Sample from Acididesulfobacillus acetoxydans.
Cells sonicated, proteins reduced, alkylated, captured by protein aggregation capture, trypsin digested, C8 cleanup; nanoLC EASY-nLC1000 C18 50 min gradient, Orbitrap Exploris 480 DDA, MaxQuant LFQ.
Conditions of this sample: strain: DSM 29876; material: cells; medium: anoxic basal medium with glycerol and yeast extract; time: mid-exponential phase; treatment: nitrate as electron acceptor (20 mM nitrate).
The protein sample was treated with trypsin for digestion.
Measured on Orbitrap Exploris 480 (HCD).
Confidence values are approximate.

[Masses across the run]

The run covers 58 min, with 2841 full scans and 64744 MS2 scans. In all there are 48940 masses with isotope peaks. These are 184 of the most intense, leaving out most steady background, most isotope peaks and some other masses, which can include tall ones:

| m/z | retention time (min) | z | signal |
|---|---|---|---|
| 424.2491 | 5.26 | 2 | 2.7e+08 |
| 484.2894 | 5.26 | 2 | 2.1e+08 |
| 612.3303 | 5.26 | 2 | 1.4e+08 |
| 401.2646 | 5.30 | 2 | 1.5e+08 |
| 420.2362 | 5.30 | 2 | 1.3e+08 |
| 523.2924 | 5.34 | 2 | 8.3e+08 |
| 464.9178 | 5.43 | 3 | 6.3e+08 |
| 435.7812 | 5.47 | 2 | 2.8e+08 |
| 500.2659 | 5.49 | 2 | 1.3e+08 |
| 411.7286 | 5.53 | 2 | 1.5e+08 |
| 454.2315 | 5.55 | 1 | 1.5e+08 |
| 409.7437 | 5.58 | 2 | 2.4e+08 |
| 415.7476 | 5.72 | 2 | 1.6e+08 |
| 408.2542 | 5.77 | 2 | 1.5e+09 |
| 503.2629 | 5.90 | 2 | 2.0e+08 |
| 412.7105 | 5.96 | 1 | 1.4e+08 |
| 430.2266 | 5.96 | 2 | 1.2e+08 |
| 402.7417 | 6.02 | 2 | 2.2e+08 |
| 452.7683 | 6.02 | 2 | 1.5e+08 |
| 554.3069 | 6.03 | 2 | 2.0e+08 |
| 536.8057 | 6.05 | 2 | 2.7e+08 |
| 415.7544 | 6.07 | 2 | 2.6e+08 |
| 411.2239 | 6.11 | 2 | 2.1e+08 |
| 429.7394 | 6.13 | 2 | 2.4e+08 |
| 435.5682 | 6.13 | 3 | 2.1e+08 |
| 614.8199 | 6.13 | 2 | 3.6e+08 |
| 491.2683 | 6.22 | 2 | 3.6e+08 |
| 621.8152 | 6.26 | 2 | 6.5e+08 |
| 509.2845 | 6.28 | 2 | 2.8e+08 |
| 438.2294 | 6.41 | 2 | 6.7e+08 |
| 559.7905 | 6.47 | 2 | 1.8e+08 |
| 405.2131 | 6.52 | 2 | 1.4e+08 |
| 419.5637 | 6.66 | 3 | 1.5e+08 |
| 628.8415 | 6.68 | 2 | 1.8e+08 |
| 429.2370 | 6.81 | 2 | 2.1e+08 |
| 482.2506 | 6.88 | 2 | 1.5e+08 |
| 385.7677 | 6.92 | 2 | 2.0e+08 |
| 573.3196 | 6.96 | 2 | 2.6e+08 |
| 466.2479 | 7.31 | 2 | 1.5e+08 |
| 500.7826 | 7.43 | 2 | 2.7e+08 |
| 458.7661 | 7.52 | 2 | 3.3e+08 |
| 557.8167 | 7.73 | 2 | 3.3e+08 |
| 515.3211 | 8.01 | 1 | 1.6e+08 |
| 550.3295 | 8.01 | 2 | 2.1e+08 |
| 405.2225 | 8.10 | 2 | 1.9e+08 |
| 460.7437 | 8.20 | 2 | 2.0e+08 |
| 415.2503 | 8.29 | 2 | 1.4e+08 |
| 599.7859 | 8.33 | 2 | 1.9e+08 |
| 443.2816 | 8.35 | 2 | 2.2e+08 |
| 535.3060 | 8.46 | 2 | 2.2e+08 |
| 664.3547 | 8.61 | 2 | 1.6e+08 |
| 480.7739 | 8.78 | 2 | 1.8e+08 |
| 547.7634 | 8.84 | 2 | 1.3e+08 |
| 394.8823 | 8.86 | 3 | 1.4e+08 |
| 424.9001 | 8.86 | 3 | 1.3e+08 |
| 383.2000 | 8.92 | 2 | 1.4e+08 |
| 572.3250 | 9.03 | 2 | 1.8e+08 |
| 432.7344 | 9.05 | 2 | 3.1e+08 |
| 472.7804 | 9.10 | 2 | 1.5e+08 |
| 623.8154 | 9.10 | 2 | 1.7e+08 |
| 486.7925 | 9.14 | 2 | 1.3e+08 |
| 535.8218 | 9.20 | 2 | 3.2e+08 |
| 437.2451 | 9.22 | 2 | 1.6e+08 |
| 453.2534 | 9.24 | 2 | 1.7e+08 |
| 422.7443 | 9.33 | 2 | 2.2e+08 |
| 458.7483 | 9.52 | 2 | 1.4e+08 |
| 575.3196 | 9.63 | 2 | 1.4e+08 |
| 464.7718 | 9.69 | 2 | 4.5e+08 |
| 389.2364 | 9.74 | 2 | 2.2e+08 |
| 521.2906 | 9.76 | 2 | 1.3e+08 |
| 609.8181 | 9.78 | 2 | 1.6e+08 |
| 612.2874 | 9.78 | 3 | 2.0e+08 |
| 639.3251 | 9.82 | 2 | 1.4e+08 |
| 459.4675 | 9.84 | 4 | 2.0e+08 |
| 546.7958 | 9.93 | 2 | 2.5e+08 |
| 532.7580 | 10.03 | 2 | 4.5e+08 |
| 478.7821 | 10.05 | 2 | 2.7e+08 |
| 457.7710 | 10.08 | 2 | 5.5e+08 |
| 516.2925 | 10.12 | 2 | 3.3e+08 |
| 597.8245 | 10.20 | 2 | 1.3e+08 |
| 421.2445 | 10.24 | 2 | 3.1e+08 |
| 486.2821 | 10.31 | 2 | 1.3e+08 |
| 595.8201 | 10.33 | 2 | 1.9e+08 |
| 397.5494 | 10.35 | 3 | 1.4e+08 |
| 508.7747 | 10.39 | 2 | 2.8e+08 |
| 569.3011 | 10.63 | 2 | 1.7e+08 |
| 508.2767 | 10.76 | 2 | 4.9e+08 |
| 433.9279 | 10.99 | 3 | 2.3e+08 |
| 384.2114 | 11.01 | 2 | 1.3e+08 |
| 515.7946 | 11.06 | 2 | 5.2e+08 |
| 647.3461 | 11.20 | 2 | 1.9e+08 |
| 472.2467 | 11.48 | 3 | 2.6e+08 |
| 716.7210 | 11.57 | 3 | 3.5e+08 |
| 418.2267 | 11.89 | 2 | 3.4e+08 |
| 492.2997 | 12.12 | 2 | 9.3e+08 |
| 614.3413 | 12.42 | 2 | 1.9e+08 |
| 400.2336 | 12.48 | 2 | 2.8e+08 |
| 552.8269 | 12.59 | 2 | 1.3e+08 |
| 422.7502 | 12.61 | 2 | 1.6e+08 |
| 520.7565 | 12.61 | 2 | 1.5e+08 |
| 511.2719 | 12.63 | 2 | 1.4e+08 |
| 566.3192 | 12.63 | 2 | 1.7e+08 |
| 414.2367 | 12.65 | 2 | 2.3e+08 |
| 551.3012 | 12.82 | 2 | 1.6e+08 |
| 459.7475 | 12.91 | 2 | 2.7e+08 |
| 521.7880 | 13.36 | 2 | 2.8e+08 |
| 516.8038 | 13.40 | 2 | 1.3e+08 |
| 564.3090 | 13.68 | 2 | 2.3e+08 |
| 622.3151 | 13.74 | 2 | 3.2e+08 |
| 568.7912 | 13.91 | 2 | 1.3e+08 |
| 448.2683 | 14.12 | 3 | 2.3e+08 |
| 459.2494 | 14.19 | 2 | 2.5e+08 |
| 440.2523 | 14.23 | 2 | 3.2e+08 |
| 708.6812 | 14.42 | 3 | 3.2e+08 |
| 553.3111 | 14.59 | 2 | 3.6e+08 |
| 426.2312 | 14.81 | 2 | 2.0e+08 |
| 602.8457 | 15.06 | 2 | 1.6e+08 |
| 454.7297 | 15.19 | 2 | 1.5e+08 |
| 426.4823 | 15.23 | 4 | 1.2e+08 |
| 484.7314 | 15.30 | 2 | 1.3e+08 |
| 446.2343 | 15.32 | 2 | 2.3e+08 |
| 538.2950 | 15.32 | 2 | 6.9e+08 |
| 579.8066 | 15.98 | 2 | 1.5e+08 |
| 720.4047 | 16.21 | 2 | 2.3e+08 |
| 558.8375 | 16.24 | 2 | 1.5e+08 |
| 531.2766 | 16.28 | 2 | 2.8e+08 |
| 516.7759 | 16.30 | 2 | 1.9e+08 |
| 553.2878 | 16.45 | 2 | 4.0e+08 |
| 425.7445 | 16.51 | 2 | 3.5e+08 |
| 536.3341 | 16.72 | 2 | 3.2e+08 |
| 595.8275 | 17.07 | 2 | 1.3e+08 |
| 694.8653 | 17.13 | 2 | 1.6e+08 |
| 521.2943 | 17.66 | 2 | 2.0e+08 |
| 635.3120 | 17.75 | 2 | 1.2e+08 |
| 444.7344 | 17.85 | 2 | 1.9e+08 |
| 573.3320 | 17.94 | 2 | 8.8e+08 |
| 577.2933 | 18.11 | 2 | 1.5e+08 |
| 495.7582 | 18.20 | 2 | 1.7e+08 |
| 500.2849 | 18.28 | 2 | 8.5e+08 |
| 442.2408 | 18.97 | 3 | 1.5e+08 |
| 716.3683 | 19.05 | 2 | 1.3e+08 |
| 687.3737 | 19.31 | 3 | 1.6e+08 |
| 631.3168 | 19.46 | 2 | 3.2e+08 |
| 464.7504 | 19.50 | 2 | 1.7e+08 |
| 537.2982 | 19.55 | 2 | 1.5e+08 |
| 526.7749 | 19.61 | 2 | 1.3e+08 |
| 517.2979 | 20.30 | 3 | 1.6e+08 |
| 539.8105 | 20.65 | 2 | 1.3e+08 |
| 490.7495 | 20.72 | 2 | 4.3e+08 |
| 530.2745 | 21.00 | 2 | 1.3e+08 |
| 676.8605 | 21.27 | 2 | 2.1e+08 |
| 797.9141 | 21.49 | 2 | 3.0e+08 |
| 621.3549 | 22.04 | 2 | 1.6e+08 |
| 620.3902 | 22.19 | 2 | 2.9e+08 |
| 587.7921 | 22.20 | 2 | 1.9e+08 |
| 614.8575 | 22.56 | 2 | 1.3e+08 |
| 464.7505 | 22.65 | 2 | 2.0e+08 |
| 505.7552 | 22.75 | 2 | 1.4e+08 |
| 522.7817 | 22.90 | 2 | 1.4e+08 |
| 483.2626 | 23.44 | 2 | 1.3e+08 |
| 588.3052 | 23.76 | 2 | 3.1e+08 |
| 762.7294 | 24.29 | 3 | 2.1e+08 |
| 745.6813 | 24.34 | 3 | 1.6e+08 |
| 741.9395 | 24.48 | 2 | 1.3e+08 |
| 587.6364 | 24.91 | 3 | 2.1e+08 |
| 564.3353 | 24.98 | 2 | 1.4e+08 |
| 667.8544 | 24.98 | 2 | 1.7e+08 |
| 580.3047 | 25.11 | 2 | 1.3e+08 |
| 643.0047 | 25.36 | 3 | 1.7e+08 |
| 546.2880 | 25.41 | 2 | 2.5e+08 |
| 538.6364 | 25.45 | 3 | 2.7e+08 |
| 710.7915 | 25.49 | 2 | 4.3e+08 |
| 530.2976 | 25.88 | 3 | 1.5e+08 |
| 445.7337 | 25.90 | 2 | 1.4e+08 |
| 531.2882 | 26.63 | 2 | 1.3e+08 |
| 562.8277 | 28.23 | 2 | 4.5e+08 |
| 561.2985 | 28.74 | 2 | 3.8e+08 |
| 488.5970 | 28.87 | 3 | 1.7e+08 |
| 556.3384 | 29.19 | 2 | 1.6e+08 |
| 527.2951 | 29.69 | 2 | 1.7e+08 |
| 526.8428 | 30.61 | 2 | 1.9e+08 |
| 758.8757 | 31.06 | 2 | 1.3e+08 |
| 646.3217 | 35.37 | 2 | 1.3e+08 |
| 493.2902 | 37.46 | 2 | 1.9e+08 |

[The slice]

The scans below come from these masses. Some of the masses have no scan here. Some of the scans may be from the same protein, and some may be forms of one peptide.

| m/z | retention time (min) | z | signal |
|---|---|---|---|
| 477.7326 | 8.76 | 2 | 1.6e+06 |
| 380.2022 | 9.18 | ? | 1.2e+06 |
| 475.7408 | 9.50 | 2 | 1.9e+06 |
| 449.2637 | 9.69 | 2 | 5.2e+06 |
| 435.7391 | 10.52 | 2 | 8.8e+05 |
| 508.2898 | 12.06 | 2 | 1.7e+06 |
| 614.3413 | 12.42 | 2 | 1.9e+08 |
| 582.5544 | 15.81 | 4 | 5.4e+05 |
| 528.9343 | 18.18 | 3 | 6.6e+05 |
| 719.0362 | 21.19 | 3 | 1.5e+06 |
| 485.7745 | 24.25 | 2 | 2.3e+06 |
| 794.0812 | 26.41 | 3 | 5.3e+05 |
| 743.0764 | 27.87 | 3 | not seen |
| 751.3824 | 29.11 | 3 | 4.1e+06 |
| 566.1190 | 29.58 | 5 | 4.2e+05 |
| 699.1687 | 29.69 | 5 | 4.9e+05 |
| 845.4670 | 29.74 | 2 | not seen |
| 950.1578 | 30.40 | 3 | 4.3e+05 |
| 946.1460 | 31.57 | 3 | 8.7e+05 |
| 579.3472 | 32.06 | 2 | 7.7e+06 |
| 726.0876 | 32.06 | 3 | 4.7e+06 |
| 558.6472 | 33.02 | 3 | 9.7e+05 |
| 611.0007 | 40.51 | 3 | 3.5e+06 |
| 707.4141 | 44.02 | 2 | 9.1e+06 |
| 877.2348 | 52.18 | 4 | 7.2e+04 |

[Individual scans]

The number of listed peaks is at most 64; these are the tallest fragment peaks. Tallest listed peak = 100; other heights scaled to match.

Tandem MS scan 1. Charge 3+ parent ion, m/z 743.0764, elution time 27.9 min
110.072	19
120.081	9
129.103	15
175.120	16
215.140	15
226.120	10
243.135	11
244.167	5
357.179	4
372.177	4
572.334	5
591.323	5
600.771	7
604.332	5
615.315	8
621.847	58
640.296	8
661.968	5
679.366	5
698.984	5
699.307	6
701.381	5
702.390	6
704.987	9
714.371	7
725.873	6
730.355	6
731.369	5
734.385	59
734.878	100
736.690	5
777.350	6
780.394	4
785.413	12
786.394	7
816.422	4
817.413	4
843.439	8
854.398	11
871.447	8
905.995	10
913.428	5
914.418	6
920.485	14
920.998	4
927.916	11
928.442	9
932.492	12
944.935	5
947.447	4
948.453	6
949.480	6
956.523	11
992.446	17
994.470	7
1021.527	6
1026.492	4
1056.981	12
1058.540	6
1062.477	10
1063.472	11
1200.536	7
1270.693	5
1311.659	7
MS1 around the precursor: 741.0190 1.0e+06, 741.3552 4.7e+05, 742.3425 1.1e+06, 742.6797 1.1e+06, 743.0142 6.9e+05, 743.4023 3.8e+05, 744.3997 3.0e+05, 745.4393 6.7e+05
Explained peaks: 110.072 (immonium H), 129.103 (y1-H2O), 932.492 (y8), 785.413 (y7), 956.523 (b8), 120.081 (immonium F), 615.315 (y5), 843.439 (b7), 714.371 (y6), 730.355 (b6), 244.167 (y2), 591.323 (b10(2+)), 1270.693 (y11)
Hits: {"ATKYEHIIPQLFAVEQNPK as its M+1 isotope": "firm"}

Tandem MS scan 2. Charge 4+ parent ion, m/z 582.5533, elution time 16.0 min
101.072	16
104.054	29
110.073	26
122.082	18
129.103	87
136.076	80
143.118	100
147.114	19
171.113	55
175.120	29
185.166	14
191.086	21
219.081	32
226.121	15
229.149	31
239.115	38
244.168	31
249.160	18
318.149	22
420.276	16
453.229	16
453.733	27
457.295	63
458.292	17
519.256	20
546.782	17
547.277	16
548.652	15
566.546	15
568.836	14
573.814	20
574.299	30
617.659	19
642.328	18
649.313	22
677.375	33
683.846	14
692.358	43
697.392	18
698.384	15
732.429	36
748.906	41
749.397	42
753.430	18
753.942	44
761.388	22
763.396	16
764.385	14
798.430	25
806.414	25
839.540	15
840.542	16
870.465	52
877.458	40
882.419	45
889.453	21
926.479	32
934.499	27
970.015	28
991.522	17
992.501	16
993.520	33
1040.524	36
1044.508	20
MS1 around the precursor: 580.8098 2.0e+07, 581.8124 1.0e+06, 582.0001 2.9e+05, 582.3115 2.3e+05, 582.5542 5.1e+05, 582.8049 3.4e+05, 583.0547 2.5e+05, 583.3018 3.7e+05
Explained peaks: 143.118 (a2), 136.076 (immonium Y), 457.295 (y4), 171.113 (b2), 870.465 (y16(2+)), 692.358 (y12(2+)), 748.906 (y13(2+)), 877.458 (y8), 1040.524 (y9), 677.375 (y6), 926.479 (b10-H2O), 219.081 (int M[Oxidation]A), 229.149 (y4(2+)), 104.054 (immonium M), 175.120 (y1), 970.015 (y18(2+)), 934.499 (y17(2+)), 806.414 (y7), 798.430 (y14(2+)), 761.388 (b15(2+)), 318.149 (b3), 191.086 (int M[Oxidation]A-CO), 101.072 (immonium Q), 683.846 (y12-NH3(2+))
Hits: {"AVM[Oxidation]AAQGSVLTNKYAEGYPGKR": "firm"}

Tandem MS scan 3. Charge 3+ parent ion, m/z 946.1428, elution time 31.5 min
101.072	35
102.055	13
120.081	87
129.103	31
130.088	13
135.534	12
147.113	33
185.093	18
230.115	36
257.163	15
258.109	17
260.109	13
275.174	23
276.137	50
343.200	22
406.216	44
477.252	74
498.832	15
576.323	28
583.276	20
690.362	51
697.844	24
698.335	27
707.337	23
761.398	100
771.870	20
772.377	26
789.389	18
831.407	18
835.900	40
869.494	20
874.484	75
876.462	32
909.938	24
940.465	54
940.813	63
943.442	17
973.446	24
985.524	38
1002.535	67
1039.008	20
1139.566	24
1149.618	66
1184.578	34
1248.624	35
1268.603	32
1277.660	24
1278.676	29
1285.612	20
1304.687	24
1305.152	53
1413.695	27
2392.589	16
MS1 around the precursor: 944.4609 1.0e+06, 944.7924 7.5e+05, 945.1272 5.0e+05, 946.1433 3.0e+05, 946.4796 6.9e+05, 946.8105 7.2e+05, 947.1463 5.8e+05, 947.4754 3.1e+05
Explained peaks: 761.398 (y7), 120.081 (immonium F), 874.484 (y8), 477.252 (y4), 1002.535 (y9), 1149.618 (y10), 940.465 (prec-NH3(3+)), 690.362 (y6), 276.137 (int QF), 406.216 (y3), 835.900 (b14-NH3(2+)), 985.524 (y9-NH3), 230.115 (b2), 101.072 (a1), 147.113 (y1), 129.103 (y1-H2O), 576.323 (y5), 698.335 (b12-NH3(2+)), 772.377 (b13-NH3(2+) M+1), 1277.660 (y11), 973.446 (b16-NH3(2+)), 697.844 (b12-H2O(2+)), 275.174 (y2), 343.200 (b3), 583.276 (b5-NH3), 869.494 (b7), 771.870 (b13-NH3(2+)), 258.109 (int QE), 257.163 (y2-H2O), 130.088 (y1-NH3), 260.109 (int MQ), 102.055 (immonium E)
Hits: {"QTLQEIRNGDEQFQFQLANVAMQK": "firm"}

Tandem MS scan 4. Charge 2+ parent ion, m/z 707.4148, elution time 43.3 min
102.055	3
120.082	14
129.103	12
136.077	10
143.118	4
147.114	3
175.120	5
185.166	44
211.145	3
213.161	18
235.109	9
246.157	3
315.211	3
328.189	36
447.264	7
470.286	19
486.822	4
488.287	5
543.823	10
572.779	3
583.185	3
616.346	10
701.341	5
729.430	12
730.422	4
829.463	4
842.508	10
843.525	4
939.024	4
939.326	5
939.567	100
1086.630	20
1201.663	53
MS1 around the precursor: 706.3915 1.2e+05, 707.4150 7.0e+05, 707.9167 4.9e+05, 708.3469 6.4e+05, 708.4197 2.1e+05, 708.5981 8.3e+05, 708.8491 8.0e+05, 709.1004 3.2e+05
Explained peaks: 939.567 (y8), 1201.663 (y10), 185.166 (a2), 328.189 (b3), 1086.630 (y9), 470.286 (y8(2+)), 213.161 (b2), 120.082 (immonium F), 729.430 (y6), 616.346 (y5), 543.823 (y9(2+)), 842.508 (y7), 175.120 (y1), 488.287 (y4), 102.055 (immonium E), 211.145 (int PL), 246.157 (y2)
Hits: {"VIDFPLLQEIAR": "firm"}

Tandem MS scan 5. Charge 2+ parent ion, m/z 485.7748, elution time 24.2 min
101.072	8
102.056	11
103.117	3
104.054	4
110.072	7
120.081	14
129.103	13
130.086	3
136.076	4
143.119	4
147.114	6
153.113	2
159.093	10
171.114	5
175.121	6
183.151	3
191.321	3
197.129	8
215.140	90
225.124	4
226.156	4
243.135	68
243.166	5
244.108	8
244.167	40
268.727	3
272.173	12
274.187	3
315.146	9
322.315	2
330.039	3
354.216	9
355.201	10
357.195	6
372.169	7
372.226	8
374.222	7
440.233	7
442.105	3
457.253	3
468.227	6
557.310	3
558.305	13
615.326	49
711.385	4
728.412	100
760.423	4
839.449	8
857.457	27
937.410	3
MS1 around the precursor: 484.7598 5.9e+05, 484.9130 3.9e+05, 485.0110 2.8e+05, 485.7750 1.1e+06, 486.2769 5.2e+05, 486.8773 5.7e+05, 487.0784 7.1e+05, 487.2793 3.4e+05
Explained peaks: 728.412 (y6), 215.140 (a2), 243.135 (b2), 615.326 (y5), 244.167 (y2), 857.457 (y7), 129.103 (y1-H2O), 558.305 (y4), 102.056 (immonium E), 355.201 (y3-NH3), 159.093 (immonium W), 315.146 (int WQ), 354.216 (y3-H2O), 244.108 (int GW), 101.072 (immonium Q), 839.449 (y7-H2O), 372.226 (y3), 372.169 (int GWQ), 357.195 (int LGW), 147.114 (y1), 171.114 (int LG), 143.119 (int LG-CO), 225.124 (b2-H2O), 226.156 (y2-H2O), 711.385 (y6-NH3), 130.086 (y1-NH3)
Hits: {"LELGWQPK": "firm"}

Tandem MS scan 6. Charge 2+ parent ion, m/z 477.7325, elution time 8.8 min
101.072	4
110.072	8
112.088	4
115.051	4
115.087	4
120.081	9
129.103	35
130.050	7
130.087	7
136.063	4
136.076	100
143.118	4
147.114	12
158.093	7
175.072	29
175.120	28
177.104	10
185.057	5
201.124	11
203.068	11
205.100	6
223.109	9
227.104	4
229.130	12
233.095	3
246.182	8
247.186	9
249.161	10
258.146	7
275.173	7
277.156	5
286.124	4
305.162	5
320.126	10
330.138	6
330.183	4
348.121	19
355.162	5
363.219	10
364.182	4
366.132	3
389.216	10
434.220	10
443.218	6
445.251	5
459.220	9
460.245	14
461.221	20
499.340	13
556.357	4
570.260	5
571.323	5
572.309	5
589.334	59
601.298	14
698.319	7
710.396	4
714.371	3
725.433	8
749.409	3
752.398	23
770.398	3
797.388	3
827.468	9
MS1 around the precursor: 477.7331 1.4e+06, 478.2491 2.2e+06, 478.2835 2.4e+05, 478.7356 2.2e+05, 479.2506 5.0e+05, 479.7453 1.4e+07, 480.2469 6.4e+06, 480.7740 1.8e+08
Explained peaks: 136.076 (immonium Y), 589.334 (y5), 129.103 (y1-H2O), 175.072 (a2), 752.398 (y6), 348.121 (b3-H2O), 147.114 (y1), 201.124 (int LS), 203.068 (b2), 389.216 (y3), 249.161 (int YL-CO), 459.220 (y4-NH3), 275.173 (y2), 130.087 (y1-NH3), 258.146 (y2-NH3), 572.309 (y5-NH3), 185.057 (b2-H2O), 277.156 (int YL), 571.323 (y5-H2O), 101.072 (immonium Q), 366.132 (b3)
Hits: {"DSYLSNQK": "firm"}

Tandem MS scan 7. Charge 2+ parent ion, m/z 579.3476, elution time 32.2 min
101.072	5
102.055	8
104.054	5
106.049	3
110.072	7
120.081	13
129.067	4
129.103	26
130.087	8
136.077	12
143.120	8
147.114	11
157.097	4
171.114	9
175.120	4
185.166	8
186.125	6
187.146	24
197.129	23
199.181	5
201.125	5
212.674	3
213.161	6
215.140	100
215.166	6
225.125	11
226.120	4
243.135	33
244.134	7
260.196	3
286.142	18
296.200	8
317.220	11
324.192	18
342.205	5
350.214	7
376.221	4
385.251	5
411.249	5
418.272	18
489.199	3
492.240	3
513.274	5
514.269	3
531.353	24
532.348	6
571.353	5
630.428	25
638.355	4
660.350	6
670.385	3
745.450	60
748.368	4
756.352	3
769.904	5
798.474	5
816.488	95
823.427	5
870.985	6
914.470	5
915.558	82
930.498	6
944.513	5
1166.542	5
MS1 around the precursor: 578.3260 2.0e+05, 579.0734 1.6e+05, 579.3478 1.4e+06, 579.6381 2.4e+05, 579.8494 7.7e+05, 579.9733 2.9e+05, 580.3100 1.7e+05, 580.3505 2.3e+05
Explained peaks: 215.140 (a2), 816.488 (y8), 915.558 (y9), 745.450 (y7), 243.135 (b2), 129.103 (y1-H2O), 630.428 (y6), 531.353 (y5), 418.272 (y4), 324.192 (b3-H2O), 286.142 (int VAD), 317.220 (y3), 225.125 (b2-H2O), 147.114 (y1), 171.114 (int VA), 143.120 (int VA-CO), 185.166 (int IV-CO), 130.087 (y1-NH3), 102.055 (a1), 213.161 (int IV), 798.474 (y8-H2O), 342.205 (b3), 260.196 (y2)
Hits: {"EIVADVLTGLK": "firm"}

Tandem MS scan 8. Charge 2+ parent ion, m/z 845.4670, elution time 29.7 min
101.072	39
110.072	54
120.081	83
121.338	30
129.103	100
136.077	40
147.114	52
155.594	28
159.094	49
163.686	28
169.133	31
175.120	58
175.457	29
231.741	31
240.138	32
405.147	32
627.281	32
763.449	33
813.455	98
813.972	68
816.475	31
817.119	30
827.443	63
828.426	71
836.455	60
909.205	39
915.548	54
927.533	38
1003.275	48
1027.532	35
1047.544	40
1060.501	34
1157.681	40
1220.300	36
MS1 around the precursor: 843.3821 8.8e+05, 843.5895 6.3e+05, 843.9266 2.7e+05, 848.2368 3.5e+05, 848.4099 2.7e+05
Relative to scan 7, the neutral mass is about 532.24 Da heavier. Shared peaks include that scan's y1, y8 and y9.
Explained peaks: 129.103 (y1-H2O), 836.455 (prec-H2O(2+)), 915.548 (y9), 147.114 (y1), 1157.681 (y11), 101.072 (immonium Q), 1060.501 (b9), 405.147 (b3), 816.475 (y8)
Hits: {"M[Oxidation]QEKEIVADVLTGLK": "good"}

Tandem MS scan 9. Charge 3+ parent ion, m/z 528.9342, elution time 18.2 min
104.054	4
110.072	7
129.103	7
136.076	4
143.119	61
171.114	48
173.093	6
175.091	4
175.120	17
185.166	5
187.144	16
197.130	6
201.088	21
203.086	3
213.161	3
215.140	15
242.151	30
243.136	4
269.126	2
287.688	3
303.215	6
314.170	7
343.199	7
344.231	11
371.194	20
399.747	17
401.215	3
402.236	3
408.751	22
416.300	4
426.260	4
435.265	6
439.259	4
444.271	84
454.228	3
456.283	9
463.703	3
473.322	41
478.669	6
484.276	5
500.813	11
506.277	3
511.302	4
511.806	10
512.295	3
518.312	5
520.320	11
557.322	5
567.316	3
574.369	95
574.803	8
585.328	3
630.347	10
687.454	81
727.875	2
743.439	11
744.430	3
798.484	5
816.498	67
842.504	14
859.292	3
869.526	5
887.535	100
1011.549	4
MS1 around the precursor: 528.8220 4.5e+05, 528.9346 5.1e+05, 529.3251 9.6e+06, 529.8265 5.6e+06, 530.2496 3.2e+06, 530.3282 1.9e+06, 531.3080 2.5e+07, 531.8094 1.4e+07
Explained peaks: 175.120 (y1), 574.803 (y10(2+)), 110.072 (immonium H), 518.312 (y4), 136.076 (immonium Y), 104.054 (immonium M), 175.091 (a2), 1011.549 (y9), 506.277 (y9(2+)), 203.086 (b2)
Hits: {"MAAYHGADHIMVIR": "good"}
Likely co-fragmented peptide: GLAELTGIKR, charge 2, m/z 529.33; its peaks: 171.114 (b2), 242.151 (b3), 303.215 (y2), 371.194 (b4), 416.300 (y3), 473.322 (y4), 484.276 (b5), 574.369 (y5), 585.328 (b6), 687.454 (y6), 816.498 (y7), 887.535 (y8)

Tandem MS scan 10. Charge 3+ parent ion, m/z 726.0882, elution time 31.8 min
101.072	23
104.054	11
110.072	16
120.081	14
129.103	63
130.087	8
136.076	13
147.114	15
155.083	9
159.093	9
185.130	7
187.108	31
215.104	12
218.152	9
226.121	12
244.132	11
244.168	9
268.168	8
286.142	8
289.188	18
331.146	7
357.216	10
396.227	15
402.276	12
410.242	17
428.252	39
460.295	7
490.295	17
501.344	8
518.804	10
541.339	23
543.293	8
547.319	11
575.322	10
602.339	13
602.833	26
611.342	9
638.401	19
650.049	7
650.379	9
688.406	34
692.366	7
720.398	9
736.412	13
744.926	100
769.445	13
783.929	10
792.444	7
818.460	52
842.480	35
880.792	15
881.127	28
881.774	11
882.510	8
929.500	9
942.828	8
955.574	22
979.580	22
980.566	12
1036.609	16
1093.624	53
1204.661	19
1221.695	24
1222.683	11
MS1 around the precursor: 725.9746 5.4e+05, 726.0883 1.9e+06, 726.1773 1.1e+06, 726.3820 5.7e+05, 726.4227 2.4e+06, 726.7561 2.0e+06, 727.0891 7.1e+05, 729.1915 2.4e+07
Explained peaks: 744.926 (y15(2+)), 129.103 (y1-H2O), 1093.624 (y11), 818.460 (y16(2+)), 428.252 (b4), 842.480 (b8), 688.406 (b6), 602.833 (y12-NH3(2+)), 1221.695 (y12), 541.339 (b5), 101.072 (immonium Q), 979.580 (y9), 955.574 (b9), 638.401 (y6), 1204.661 (y12-NH3), 289.188 (y3), 490.295 (y9(2+)), 410.242 (b4-H2O), 110.072 (immonium H), 1036.609 (y10), 147.114 (y1), 396.227 (int PGIQ), 120.081 (immonium F), 736.412 (y15-NH3(2+)), 769.445 (y7), 402.276 (y4), 244.132 (int DK), 104.054 (immonium M), 547.319 (y11(2+)), 518.804 (y10(2+)), 357.216 (b3), 650.379 (y19(3+) M+1), 218.152 (y2), 611.342 (y12(2+)), 155.083 (int PG), 130.087 (y1-NH3), 501.344 (y5), 268.168 (int PGI), 460.295 (int KAIF), 185.130 (int AI), 650.049 (y19(3+))
Hits: {"IDKAIFPGIQGGPLMHVIAAK": "firm"}

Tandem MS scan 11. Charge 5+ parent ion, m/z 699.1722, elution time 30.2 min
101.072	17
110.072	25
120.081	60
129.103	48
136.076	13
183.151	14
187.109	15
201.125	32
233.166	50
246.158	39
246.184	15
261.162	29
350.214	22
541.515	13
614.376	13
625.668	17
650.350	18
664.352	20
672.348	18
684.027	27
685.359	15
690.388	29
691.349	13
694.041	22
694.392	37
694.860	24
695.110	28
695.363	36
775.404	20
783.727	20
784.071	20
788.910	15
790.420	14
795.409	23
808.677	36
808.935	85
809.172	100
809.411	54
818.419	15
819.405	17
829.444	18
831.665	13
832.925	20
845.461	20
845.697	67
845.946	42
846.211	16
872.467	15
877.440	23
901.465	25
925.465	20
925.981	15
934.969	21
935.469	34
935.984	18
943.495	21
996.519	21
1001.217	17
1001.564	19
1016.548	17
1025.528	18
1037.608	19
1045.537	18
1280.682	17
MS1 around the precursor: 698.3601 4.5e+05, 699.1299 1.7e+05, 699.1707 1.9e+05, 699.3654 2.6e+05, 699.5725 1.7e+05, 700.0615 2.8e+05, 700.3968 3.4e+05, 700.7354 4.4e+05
Explained peaks: 120.081 (immonium F), 233.166 (a2), 246.158 (y2), 261.162 (b2), 684.027 (b18(3+)), 901.465 (y8), 110.072 (immonium H), 350.214 (y6(2+)), 925.465 (b16(2+)), 1025.528 (b18(2+)), 672.348 (y12(2+)), 101.072 (immonium Q), 1016.548 (y19-H2O(2+)), 136.076 (immonium Y)
Hits: {"IFASERPDYLIHHAAQISVQNSLSDPLKDAR": "tentative"}

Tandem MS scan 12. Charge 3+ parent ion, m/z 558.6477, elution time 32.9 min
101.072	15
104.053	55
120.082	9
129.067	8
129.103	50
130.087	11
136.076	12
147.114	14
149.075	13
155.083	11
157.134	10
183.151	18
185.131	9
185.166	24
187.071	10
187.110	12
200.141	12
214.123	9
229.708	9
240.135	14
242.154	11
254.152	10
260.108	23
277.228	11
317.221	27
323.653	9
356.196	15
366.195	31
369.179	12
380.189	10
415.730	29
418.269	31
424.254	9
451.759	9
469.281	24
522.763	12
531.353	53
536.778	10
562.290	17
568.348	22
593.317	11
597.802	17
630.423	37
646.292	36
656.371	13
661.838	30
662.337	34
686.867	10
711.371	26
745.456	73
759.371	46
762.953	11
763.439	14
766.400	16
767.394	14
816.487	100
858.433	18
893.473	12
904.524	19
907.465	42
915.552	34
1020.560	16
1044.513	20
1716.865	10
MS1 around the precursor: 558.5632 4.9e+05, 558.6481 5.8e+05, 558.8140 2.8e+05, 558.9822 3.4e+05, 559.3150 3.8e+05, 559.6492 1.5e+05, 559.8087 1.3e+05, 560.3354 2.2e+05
Against scan 8, this peptide measures about 16.00 Da lighter. Shared peaks include scan 8's y1, y8 and y9. Moved by the same mass: scan 8's b9 to 1044.513.
Explained peaks: 816.487 (y8), 745.456 (y7), 104.053 (immonium M), 531.353 (y5), 129.103 (y1-H2O), 759.371 (b6), 630.423 (y6), 646.292 (b5), 915.552 (y9), 418.269 (y4), 317.221 (y3), 260.108 (b2), 1044.513 (b9), 858.433 (b7), 101.072 (immonium Q), 763.439 (y14-NH3(2+)), 147.114 (y1), 522.763 (b9(2+)), 762.953 (y14-H2O(2+)), 130.087 (y1-NH3), 380.189 (b6(2+)), 187.071 (int AD), 323.653 (b5(2+))
Hits: {"MQEKEIVADVLTGLK": "firm"}

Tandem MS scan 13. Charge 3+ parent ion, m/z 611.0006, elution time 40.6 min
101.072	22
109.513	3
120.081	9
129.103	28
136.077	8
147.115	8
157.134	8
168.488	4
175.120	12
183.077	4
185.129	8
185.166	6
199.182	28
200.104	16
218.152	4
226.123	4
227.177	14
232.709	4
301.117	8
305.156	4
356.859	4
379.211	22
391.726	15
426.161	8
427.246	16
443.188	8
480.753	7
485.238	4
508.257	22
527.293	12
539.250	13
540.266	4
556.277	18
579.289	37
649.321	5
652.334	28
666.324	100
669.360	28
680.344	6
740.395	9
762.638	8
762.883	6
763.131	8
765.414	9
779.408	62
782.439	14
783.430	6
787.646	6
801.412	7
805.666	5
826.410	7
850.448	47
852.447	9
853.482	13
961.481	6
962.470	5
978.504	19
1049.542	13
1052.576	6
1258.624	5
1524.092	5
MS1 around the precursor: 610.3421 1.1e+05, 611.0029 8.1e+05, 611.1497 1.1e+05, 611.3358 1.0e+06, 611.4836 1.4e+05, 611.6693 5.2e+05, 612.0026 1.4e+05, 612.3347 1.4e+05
Explained peaks: 666.324 (y6), 779.408 (y7), 850.448 (y8), 579.289 (y5), 652.334 (b7-NH3), 199.182 (a2), 669.360 (b7), 379.211 (y3), 101.072 (immonium Q), 508.257 (y4), 978.504 (y9), 200.104 (int AQ), 227.177 (b2), 782.439 (b8), 1049.542 (y10), 853.482 (b9), 175.120 (y1), 527.293 (b5), 765.414 (b8-NH3), 120.081 (immonium F), 301.117 (int DNA), 157.134 (int AL-CO), 185.129 (int AL), 480.753 (y9-H2O(2+)), 961.481 (y9-NH3), 1052.576 (b11)
Hits: {"IIDNAAALAQALSAEGFR": "firm"}

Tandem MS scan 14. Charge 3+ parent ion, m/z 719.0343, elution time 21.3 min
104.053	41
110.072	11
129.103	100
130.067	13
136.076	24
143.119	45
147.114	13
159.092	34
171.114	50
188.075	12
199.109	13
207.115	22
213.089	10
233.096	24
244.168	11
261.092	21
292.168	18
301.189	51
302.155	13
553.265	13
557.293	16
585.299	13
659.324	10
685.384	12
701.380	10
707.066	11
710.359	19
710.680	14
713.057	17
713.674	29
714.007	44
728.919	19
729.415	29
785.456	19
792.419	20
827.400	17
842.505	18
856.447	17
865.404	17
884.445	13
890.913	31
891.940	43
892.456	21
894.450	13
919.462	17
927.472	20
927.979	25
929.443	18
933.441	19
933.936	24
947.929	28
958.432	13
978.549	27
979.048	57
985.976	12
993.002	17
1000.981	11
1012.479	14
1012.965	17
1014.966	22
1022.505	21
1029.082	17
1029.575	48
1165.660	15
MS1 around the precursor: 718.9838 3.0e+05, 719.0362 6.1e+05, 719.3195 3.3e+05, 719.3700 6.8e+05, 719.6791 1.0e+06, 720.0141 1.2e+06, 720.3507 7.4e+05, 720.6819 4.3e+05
Explained peaks: 129.103 (y1-H2O), 301.189 (y3), 171.114 (b2), 143.119 (a2), 891.940 (y17(2+)), 104.053 (immonium M), 927.979 (b18(2+)), 136.076 (immonium Y), 927.472 (y18(2+)), 792.419 (y15(2+)), 856.447 (y16(2+)), 993.002 (y19(2+)), 919.462 (b18-NH3(2+)), 147.114 (y1), 302.155 (b3)
Hits: {"AVMAAQGSVLTNKYAEGYPGK": "good"}

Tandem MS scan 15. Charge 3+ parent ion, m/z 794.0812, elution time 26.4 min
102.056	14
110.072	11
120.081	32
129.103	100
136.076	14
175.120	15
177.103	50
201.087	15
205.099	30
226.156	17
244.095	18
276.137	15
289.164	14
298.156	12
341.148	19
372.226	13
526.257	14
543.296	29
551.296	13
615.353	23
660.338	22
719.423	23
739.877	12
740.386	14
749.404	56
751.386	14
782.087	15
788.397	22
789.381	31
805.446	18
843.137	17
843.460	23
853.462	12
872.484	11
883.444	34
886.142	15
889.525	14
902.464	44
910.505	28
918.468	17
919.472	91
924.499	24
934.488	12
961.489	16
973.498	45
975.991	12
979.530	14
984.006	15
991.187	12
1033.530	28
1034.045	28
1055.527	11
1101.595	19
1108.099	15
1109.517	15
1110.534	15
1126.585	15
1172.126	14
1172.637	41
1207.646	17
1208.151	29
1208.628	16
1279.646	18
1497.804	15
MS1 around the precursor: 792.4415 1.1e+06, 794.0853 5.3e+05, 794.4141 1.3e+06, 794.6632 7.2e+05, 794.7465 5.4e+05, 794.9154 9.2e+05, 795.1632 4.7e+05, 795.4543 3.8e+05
Explained peaks: 919.472 (y16(2+)), 749.404 (y13(2+)), 973.498 (y8), 902.464 (y7), 1172.637 (y10), 883.444 (b7), 789.381 (y6), 543.296 (b4), 1033.530 (y18(2+)), 660.338 (y5), 788.397 (prec-NH3(3+)), 341.148 (int PQD), 1101.595 (y9), 1279.646 (b11), 244.095 (int QD), 984.006 (y17(2+)), 175.120 (y1), 1109.517 (b9), 1126.585 (y19(2+)), 1497.804 (y13), 740.386 (y13-H2O(2+)), 751.386 (b6-NH3), 289.164 (y2), 102.056 (immonium E), 551.296 (y9(2+)), 298.156 (b2-NH3)
Hits: {"KWVEPQDPEVAKAIELEENR": "firm"}
Likely co-fragmented peptide: GFAENELAEQELSERELPKNGLPLHGPAK, charge 4, m/z 794.17; its peaks: 205.099 (b2), 276.137 (b3), 372.226 (y4), 719.423 (y7), 889.525 (y9)

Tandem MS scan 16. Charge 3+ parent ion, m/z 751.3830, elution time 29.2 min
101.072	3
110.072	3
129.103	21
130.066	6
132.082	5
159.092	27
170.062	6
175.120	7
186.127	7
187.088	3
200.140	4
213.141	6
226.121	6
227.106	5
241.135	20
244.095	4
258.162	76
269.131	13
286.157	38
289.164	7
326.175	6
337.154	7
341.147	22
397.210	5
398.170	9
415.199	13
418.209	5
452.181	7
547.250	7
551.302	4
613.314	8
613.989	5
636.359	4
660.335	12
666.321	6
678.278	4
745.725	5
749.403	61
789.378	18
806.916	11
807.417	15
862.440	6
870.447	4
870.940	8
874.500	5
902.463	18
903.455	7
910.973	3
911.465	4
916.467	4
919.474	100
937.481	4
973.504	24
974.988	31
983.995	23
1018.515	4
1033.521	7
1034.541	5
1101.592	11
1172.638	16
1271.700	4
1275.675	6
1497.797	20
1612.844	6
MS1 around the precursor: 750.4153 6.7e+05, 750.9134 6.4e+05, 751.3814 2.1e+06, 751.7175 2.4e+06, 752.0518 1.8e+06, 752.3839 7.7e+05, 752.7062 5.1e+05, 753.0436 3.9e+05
Against scan 15, this peptide measures about 128.09 Da lighter. The peaks in common include scan 15's y9, y9(2+), y10, y13, y13(2+), y16(2+), y17(2+) and y18(2+). Moved by the same mass: scan 15's b4 to 415.199 (b3 here).
Explained peaks: 919.474 (y16(2+)), 258.162 (a2), 749.403 (y13(2+)), 286.157 (b2), 974.988 (y17-H2O(2+)), 159.092 (immonium W), 973.504 (y8), 983.995 (y17(2+)), 341.147 (int PQD), 1497.797 (y13), 789.378 (y6), 902.463 (y7), 1172.638 (y10), 807.417 (y14(2+) M+1), 415.199 (b3), 660.335 (y5), 806.916 (y14(2+)), 1101.592 (y9), 613.314 (y16(3+)), 870.940 (y15(2+)), 289.164 (y2), 547.250 (y4), 1033.521 (y18(2+)), 175.120 (y1), 226.121 (int PQ), 326.175 (int VEP), 1612.844 (y14), 862.440 (y15-NH3(2+)), 418.209 (y3), 227.106 (int EP), 397.210 (int PEVA), 244.095 (int QD), 1271.700 (y11), 551.302 (y9(2+)), 200.140 (int AK), 636.359 (y11(2+)), 101.072 (immonium Q)
Hits: {"WVEPQDPEVAKAIELEENR": "firm"}

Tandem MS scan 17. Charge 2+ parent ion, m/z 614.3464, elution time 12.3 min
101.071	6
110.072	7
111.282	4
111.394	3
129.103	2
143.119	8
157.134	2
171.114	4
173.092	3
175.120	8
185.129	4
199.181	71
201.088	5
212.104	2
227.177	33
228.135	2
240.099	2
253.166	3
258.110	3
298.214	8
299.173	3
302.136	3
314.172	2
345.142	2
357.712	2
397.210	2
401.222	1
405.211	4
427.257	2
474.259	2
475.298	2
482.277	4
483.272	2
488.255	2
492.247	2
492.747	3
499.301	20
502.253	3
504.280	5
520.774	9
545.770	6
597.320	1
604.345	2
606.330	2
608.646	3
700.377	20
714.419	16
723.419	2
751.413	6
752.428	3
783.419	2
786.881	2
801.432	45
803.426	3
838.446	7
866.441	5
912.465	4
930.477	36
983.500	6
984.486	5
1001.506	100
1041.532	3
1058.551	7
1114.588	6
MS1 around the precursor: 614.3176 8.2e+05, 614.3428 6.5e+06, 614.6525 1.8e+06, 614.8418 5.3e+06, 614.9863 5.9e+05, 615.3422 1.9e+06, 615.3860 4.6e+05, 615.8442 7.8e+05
Explained peaks: 1001.506 (y9), 199.181 (a2), 801.432 (y7), 930.477 (y8), 227.177 (b2), 499.301 (y4), 700.377 (y6), 298.214 (b3), 175.120 (y1), 983.500 (y9-H2O), 1114.588 (y10), 984.486 (y9-NH3), 201.088 (int AE), 482.277 (y4-NH3), 185.129 (int IA), 912.465 (y8-H2O), 302.136 (int AET), 173.092 (int AE-CO), 492.747 (y9-NH3(2+)), 492.247 (y9-H2O(2+)), 427.257 (b4), 314.172 (int IAE), 157.134 (int IA-CO), 783.419 (y7-H2O), 212.104 (int NP), 228.135 (int NL)
Hits: {"IIAETSNPNLR": "good"}
Likely co-fragmented peptide: LRPNIEDHDFETKAR, charge 3, m/z 614.32; its peaks: 475.298 (y4), 604.345 (y5), 723.419 (b6), 751.413 (y6), 838.446 (b7), 866.441 (y7)

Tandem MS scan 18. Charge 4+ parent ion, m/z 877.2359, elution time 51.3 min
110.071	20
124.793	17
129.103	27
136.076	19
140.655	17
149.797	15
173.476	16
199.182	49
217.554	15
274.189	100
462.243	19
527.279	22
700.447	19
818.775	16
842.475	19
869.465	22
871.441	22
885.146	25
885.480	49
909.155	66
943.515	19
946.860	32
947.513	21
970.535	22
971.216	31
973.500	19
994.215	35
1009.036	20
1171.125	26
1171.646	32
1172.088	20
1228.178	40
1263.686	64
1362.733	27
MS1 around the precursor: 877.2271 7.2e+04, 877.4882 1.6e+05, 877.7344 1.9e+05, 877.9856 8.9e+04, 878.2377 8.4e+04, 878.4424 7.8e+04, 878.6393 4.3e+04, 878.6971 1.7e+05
Explained peaks: 274.189 (y2), 1263.686 (y11-NH3), 199.182 (a2), 885.480 (y25(3+) M+1), 1362.733 (y26(2+)), 1171.125 (y22(2+)), 885.146 (y25(3+)), 110.071 (immonium H), 818.775 (y23(3+))
Hits: {"IIDNAAALAQALSAEGFRLVSGGTDNHLVLVDVR": "tentative"}

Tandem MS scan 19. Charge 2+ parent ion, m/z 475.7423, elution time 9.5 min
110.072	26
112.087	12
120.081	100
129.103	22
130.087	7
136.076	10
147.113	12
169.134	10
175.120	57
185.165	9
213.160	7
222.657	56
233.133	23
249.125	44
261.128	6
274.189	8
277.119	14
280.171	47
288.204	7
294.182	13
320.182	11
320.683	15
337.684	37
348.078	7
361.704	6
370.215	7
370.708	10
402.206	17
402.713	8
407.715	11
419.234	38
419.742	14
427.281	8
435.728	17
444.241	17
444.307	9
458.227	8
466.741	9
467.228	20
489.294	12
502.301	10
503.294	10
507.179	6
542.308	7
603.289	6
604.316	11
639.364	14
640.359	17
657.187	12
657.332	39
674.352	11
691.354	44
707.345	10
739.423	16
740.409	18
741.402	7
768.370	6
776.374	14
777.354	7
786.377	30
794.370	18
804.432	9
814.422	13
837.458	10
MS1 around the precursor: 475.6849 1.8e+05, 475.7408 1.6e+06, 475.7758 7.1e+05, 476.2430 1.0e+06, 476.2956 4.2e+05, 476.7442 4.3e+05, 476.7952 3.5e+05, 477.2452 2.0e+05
Explained peaks: 120.081 (immonium F), 175.120 (y1), 280.171 (y4(2+)), 249.125 (a2), 657.332 (y5-NH3), 337.684 (y5(2+)), 786.377 (y6-NH3), 467.228 (prec-NH3(2+)), 402.206 (y6(2+)), 277.119 (b2), 112.087 (immonium R-NH3), 444.307 (y3), 427.281 (y3-NH3), 542.308 (y4-NH3), 507.179 (b4)
Hits: {"FEDDLRR": "good"}

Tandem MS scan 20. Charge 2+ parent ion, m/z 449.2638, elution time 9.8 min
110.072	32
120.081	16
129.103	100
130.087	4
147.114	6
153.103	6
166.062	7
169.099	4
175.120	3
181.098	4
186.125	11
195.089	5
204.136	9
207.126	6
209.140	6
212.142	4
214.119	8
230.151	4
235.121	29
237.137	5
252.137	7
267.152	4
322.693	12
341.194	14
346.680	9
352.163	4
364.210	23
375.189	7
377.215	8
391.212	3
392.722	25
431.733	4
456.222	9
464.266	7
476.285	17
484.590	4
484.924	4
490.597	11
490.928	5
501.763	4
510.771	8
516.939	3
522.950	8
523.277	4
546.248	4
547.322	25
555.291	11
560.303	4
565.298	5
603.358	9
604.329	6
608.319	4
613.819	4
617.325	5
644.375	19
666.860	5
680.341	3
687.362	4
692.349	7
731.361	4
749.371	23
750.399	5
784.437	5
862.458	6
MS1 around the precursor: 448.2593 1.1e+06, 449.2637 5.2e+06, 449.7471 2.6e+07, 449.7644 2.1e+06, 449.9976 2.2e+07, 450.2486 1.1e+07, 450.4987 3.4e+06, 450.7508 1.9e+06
Explained peaks: 547.322 (y5), 392.722 (y8(2+)), 364.210 (y7(2+)), 644.375 (y6), 476.285 (y4), 322.693 (y6(2+)), 377.215 (y3), 252.137 (int T[Dehydrated]PA), 153.103 (b2-H2O), 784.437 (y8), 175.120 (y1)
Hits: {"LGT[Dehydrated]PAVTTR": "good"}

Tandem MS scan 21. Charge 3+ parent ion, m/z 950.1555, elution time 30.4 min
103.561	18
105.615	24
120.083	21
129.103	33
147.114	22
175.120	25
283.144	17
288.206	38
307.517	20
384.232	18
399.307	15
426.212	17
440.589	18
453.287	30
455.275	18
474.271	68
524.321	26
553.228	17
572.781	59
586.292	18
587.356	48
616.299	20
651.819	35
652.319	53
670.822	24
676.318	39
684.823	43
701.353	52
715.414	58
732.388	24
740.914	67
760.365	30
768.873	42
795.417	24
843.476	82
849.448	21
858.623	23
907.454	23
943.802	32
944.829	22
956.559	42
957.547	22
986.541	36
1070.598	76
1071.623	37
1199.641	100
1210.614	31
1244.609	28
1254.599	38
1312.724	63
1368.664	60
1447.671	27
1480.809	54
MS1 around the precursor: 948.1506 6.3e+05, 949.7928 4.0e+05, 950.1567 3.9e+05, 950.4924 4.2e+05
Explained peaks: 1199.641 (y10), 843.476 (y7), 1070.598 (y9), 474.271 (y4), 740.914 (y13(2+)), 1312.724 (y11), 1368.664 (b12), 715.414 (y6), 1480.809 (y13), 587.356 (y5), 684.823 (b12(2+)), 768.873 (b14(2+)), 956.559 (y8), 676.318 (b12-NH3(2+)), 288.206 (y2), 1254.599 (b11), 760.365 (b14-NH3(2+)), 453.287 (b4), 1447.671 (b13-H2O), 524.321 (b5), 175.120 (y1), 732.388 (y13-NH3(2+)), 283.144 (int NPA)
Hits: {"PKNLANEEETQNPALENLQQLGELR": "firm"}

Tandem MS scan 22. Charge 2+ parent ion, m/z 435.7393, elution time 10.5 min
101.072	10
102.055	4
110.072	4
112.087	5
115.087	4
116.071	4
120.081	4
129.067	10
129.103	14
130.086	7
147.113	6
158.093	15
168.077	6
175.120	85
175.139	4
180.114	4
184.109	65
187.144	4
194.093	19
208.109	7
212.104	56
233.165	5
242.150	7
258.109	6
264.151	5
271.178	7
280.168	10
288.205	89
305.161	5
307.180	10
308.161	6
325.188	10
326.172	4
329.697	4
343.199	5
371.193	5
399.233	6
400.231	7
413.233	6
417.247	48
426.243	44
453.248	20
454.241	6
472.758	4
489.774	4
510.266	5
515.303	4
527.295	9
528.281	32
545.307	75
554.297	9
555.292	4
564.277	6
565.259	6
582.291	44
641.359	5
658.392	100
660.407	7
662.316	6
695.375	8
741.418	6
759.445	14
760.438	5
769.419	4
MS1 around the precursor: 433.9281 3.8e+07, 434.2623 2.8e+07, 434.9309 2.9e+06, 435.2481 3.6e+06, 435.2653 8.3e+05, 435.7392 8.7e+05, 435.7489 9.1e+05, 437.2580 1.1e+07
Explained peaks: 658.392 (y5), 288.205 (y2), 175.120 (y1), 545.307 (y4), 417.247 (y3), 528.281 (y4-NH3), 158.093 (y1-NH3), 759.445 (y6), 101.072 (immonium Q), 325.188 (int TLQ-H2O), 527.295 (y4-H2O), 271.178 (y2-NH3), 242.150 (int LQ), 308.161 (b3-H2O), 258.109 (int QE), 399.233 (y3-H2O), 565.259 (b5-H2O), 641.359 (y5-NH3), 343.199 (int TLQ), 264.151 (y4-H2O(2+)), 371.193 (int LQE), 112.087 (immonium R-NH3), 102.055 (immonium E), 326.172 (b3), 329.697 (y5(2+))
Hits: {"[Gln->pyro-Glu]-QTLQEIR": "firm"}

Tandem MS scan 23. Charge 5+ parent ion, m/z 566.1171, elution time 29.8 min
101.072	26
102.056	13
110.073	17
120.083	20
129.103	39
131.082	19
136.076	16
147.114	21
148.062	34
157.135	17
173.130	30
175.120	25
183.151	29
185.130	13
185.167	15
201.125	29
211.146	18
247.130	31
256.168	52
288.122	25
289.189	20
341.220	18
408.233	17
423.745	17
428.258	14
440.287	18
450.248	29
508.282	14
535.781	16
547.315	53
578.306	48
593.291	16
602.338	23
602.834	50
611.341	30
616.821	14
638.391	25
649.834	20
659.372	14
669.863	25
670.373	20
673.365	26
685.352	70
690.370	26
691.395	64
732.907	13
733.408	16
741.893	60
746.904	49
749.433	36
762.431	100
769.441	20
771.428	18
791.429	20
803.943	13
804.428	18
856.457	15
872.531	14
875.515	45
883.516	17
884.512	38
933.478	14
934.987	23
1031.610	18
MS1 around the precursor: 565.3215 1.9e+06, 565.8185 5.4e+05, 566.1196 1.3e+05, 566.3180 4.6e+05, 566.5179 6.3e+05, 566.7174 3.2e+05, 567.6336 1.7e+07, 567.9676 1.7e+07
Against scan 10, the neutral mass is about 650.31 Da heavier. Recurring here: scan 10's y1, y3, y6, y7, y11(2+) and y12(2+).
Explained peaks: 691.395 (int PLMHVI), 547.315 (y11(2+)), 256.168 (int IAA), 602.834 (y12-NH3(2+)), 746.904 (b14(2+)), 129.103 (y1-H2O), 611.341 (y12(2+)), 201.125 (y2-NH3), 101.072 (immonium Q), 638.391 (y6), 669.863 (b12(2+)), 147.114 (y1), 769.441 (y7), 120.083 (immonium F), 289.189 (y3), 110.073 (immonium H), 659.372 (y13-NH3(2+))
Hits: {"ADHAQKIDKAIFPGIQGGPLMHVIAAK": "good"}

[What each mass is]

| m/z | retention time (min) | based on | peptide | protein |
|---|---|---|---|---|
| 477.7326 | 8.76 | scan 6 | DSYLSNQK | NAD dependent epimerase/dehydratase family (A0A8S0X7A8) |
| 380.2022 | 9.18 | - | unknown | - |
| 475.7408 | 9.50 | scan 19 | FEDDLRR | Cobalamin B12-binding domain protein (A0A8S0W202) |
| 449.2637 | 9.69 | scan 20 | LGT[Dehydrated]PAVTTR | glyA |
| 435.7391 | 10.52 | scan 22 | [Gln->pyro-Glu]-QTLQEIR | Coat F domain (A0A8S0XYI2) |
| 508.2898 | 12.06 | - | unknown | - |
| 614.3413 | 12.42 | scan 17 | IIAETSNPNLR | Coat F domain (A0A8S0XYI2) |
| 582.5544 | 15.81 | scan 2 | AVM[Oxidation]AAQGSVLTNKYAEGYPGKR | glyA |
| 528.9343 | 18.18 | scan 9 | MAAYHGADHIMVIR | Cobalamin B12-binding domain protein (A0A8S0W202) |
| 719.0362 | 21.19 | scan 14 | AVMAAQGSVLTNKYAEGYPGK | glyA |
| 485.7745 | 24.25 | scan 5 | LELGWQPK | NAD dependent epimerase/dehydratase family (A0A8S0X7A8) |
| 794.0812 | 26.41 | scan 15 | KWVEPQDPEVAKAIELEENR | glyA |
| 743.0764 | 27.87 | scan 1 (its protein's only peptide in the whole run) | ATKYEHIIPQLFAVEQNPK as its M+1 isotope | Translocation-enhancing protein TepA (A0A8S0W9D6) (rests on one peptide) |
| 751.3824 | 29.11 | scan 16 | WVEPQDPEVAKAIELEENR | glyA |
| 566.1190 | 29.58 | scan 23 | ADHAQKIDKAIFPGIQGGPLMHVIAAK | glyA |
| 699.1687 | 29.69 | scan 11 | IFASERPDYLIHHAAQISVQNSLSDPLKDAR (only a guess) | NAD dependent epimerase/dehydratase family (A0A8S0X7A8), if the peptide is right |
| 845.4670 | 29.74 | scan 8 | M[Oxidation]QEKEIVADVLTGLK | Coat F domain (A0A8S0XYI2) |
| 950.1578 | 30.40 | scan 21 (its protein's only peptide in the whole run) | PKNLANEEETQNPALENLQQLGELR | Translocation-enhancing protein TepA (A0A8S0W9D6) (rests on one peptide) |
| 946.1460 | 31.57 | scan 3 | QTLQEIRNGDEQFQFQLANVAMQK | Coat F domain (A0A8S0XYI2) |
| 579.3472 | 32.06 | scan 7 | EIVADVLTGLK | Coat F domain (A0A8S0XYI2) |
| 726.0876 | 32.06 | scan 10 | IDKAIFPGIQGGPLMHVIAAK | glyA |
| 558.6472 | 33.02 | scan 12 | MQEKEIVADVLTGLK | Coat F domain (A0A8S0XYI2) |
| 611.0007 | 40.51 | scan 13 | IIDNAAALAQALSAEGFR | glyA |
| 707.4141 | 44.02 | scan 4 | VIDFPLLQEIAR | glyA |
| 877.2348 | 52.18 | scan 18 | IIDNAAALAQALSAEGFRLVSGGTDNHLVLVDVR (uncertain) | glyA, if the peptide is right |

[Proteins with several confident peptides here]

- Scans 1 and 21: 2 peptides of Translocation-enhancing protein TepA (DEACI_0384, A0A8S0W9D6). These scans cover residues 2-26 and 55-73 of its 235 residues.
- Scans 2, 4, 10, 13, 14, 15, 16, 20 and 23: 9 peptides of Serine hydroxymethyltransferase (glyA, A0A8S0W6D0). These scans cover residues 6-25, 42-63, 181-192, 244-270, 289-306 and 362-370 of its 418 residues. Scan 18 may belong here too.
- Scans 3, 7, 8, 12, 17 and 22: 5 peptides of Coat F domain (DEACI_2870, A0A8S0XYI2). These scans cover residues 1-15 and 24-58 of its 82 residues.
- Scans 5 and 6: 2 peptides of NAD dependent epimerase/dehydratase family (DEACI_2078, A0A8S0X7A8). These scans cover residues 271-278 and 281-288 of its 319 residues. Scan 11 may belong here too.
- Scans 9 and 19: 2 peptides of Cobalamin B12-binding domain protein (DEACI_0850, A0A8S0W202). These scans cover residues 104-110 and 113-126 of its 748 residues.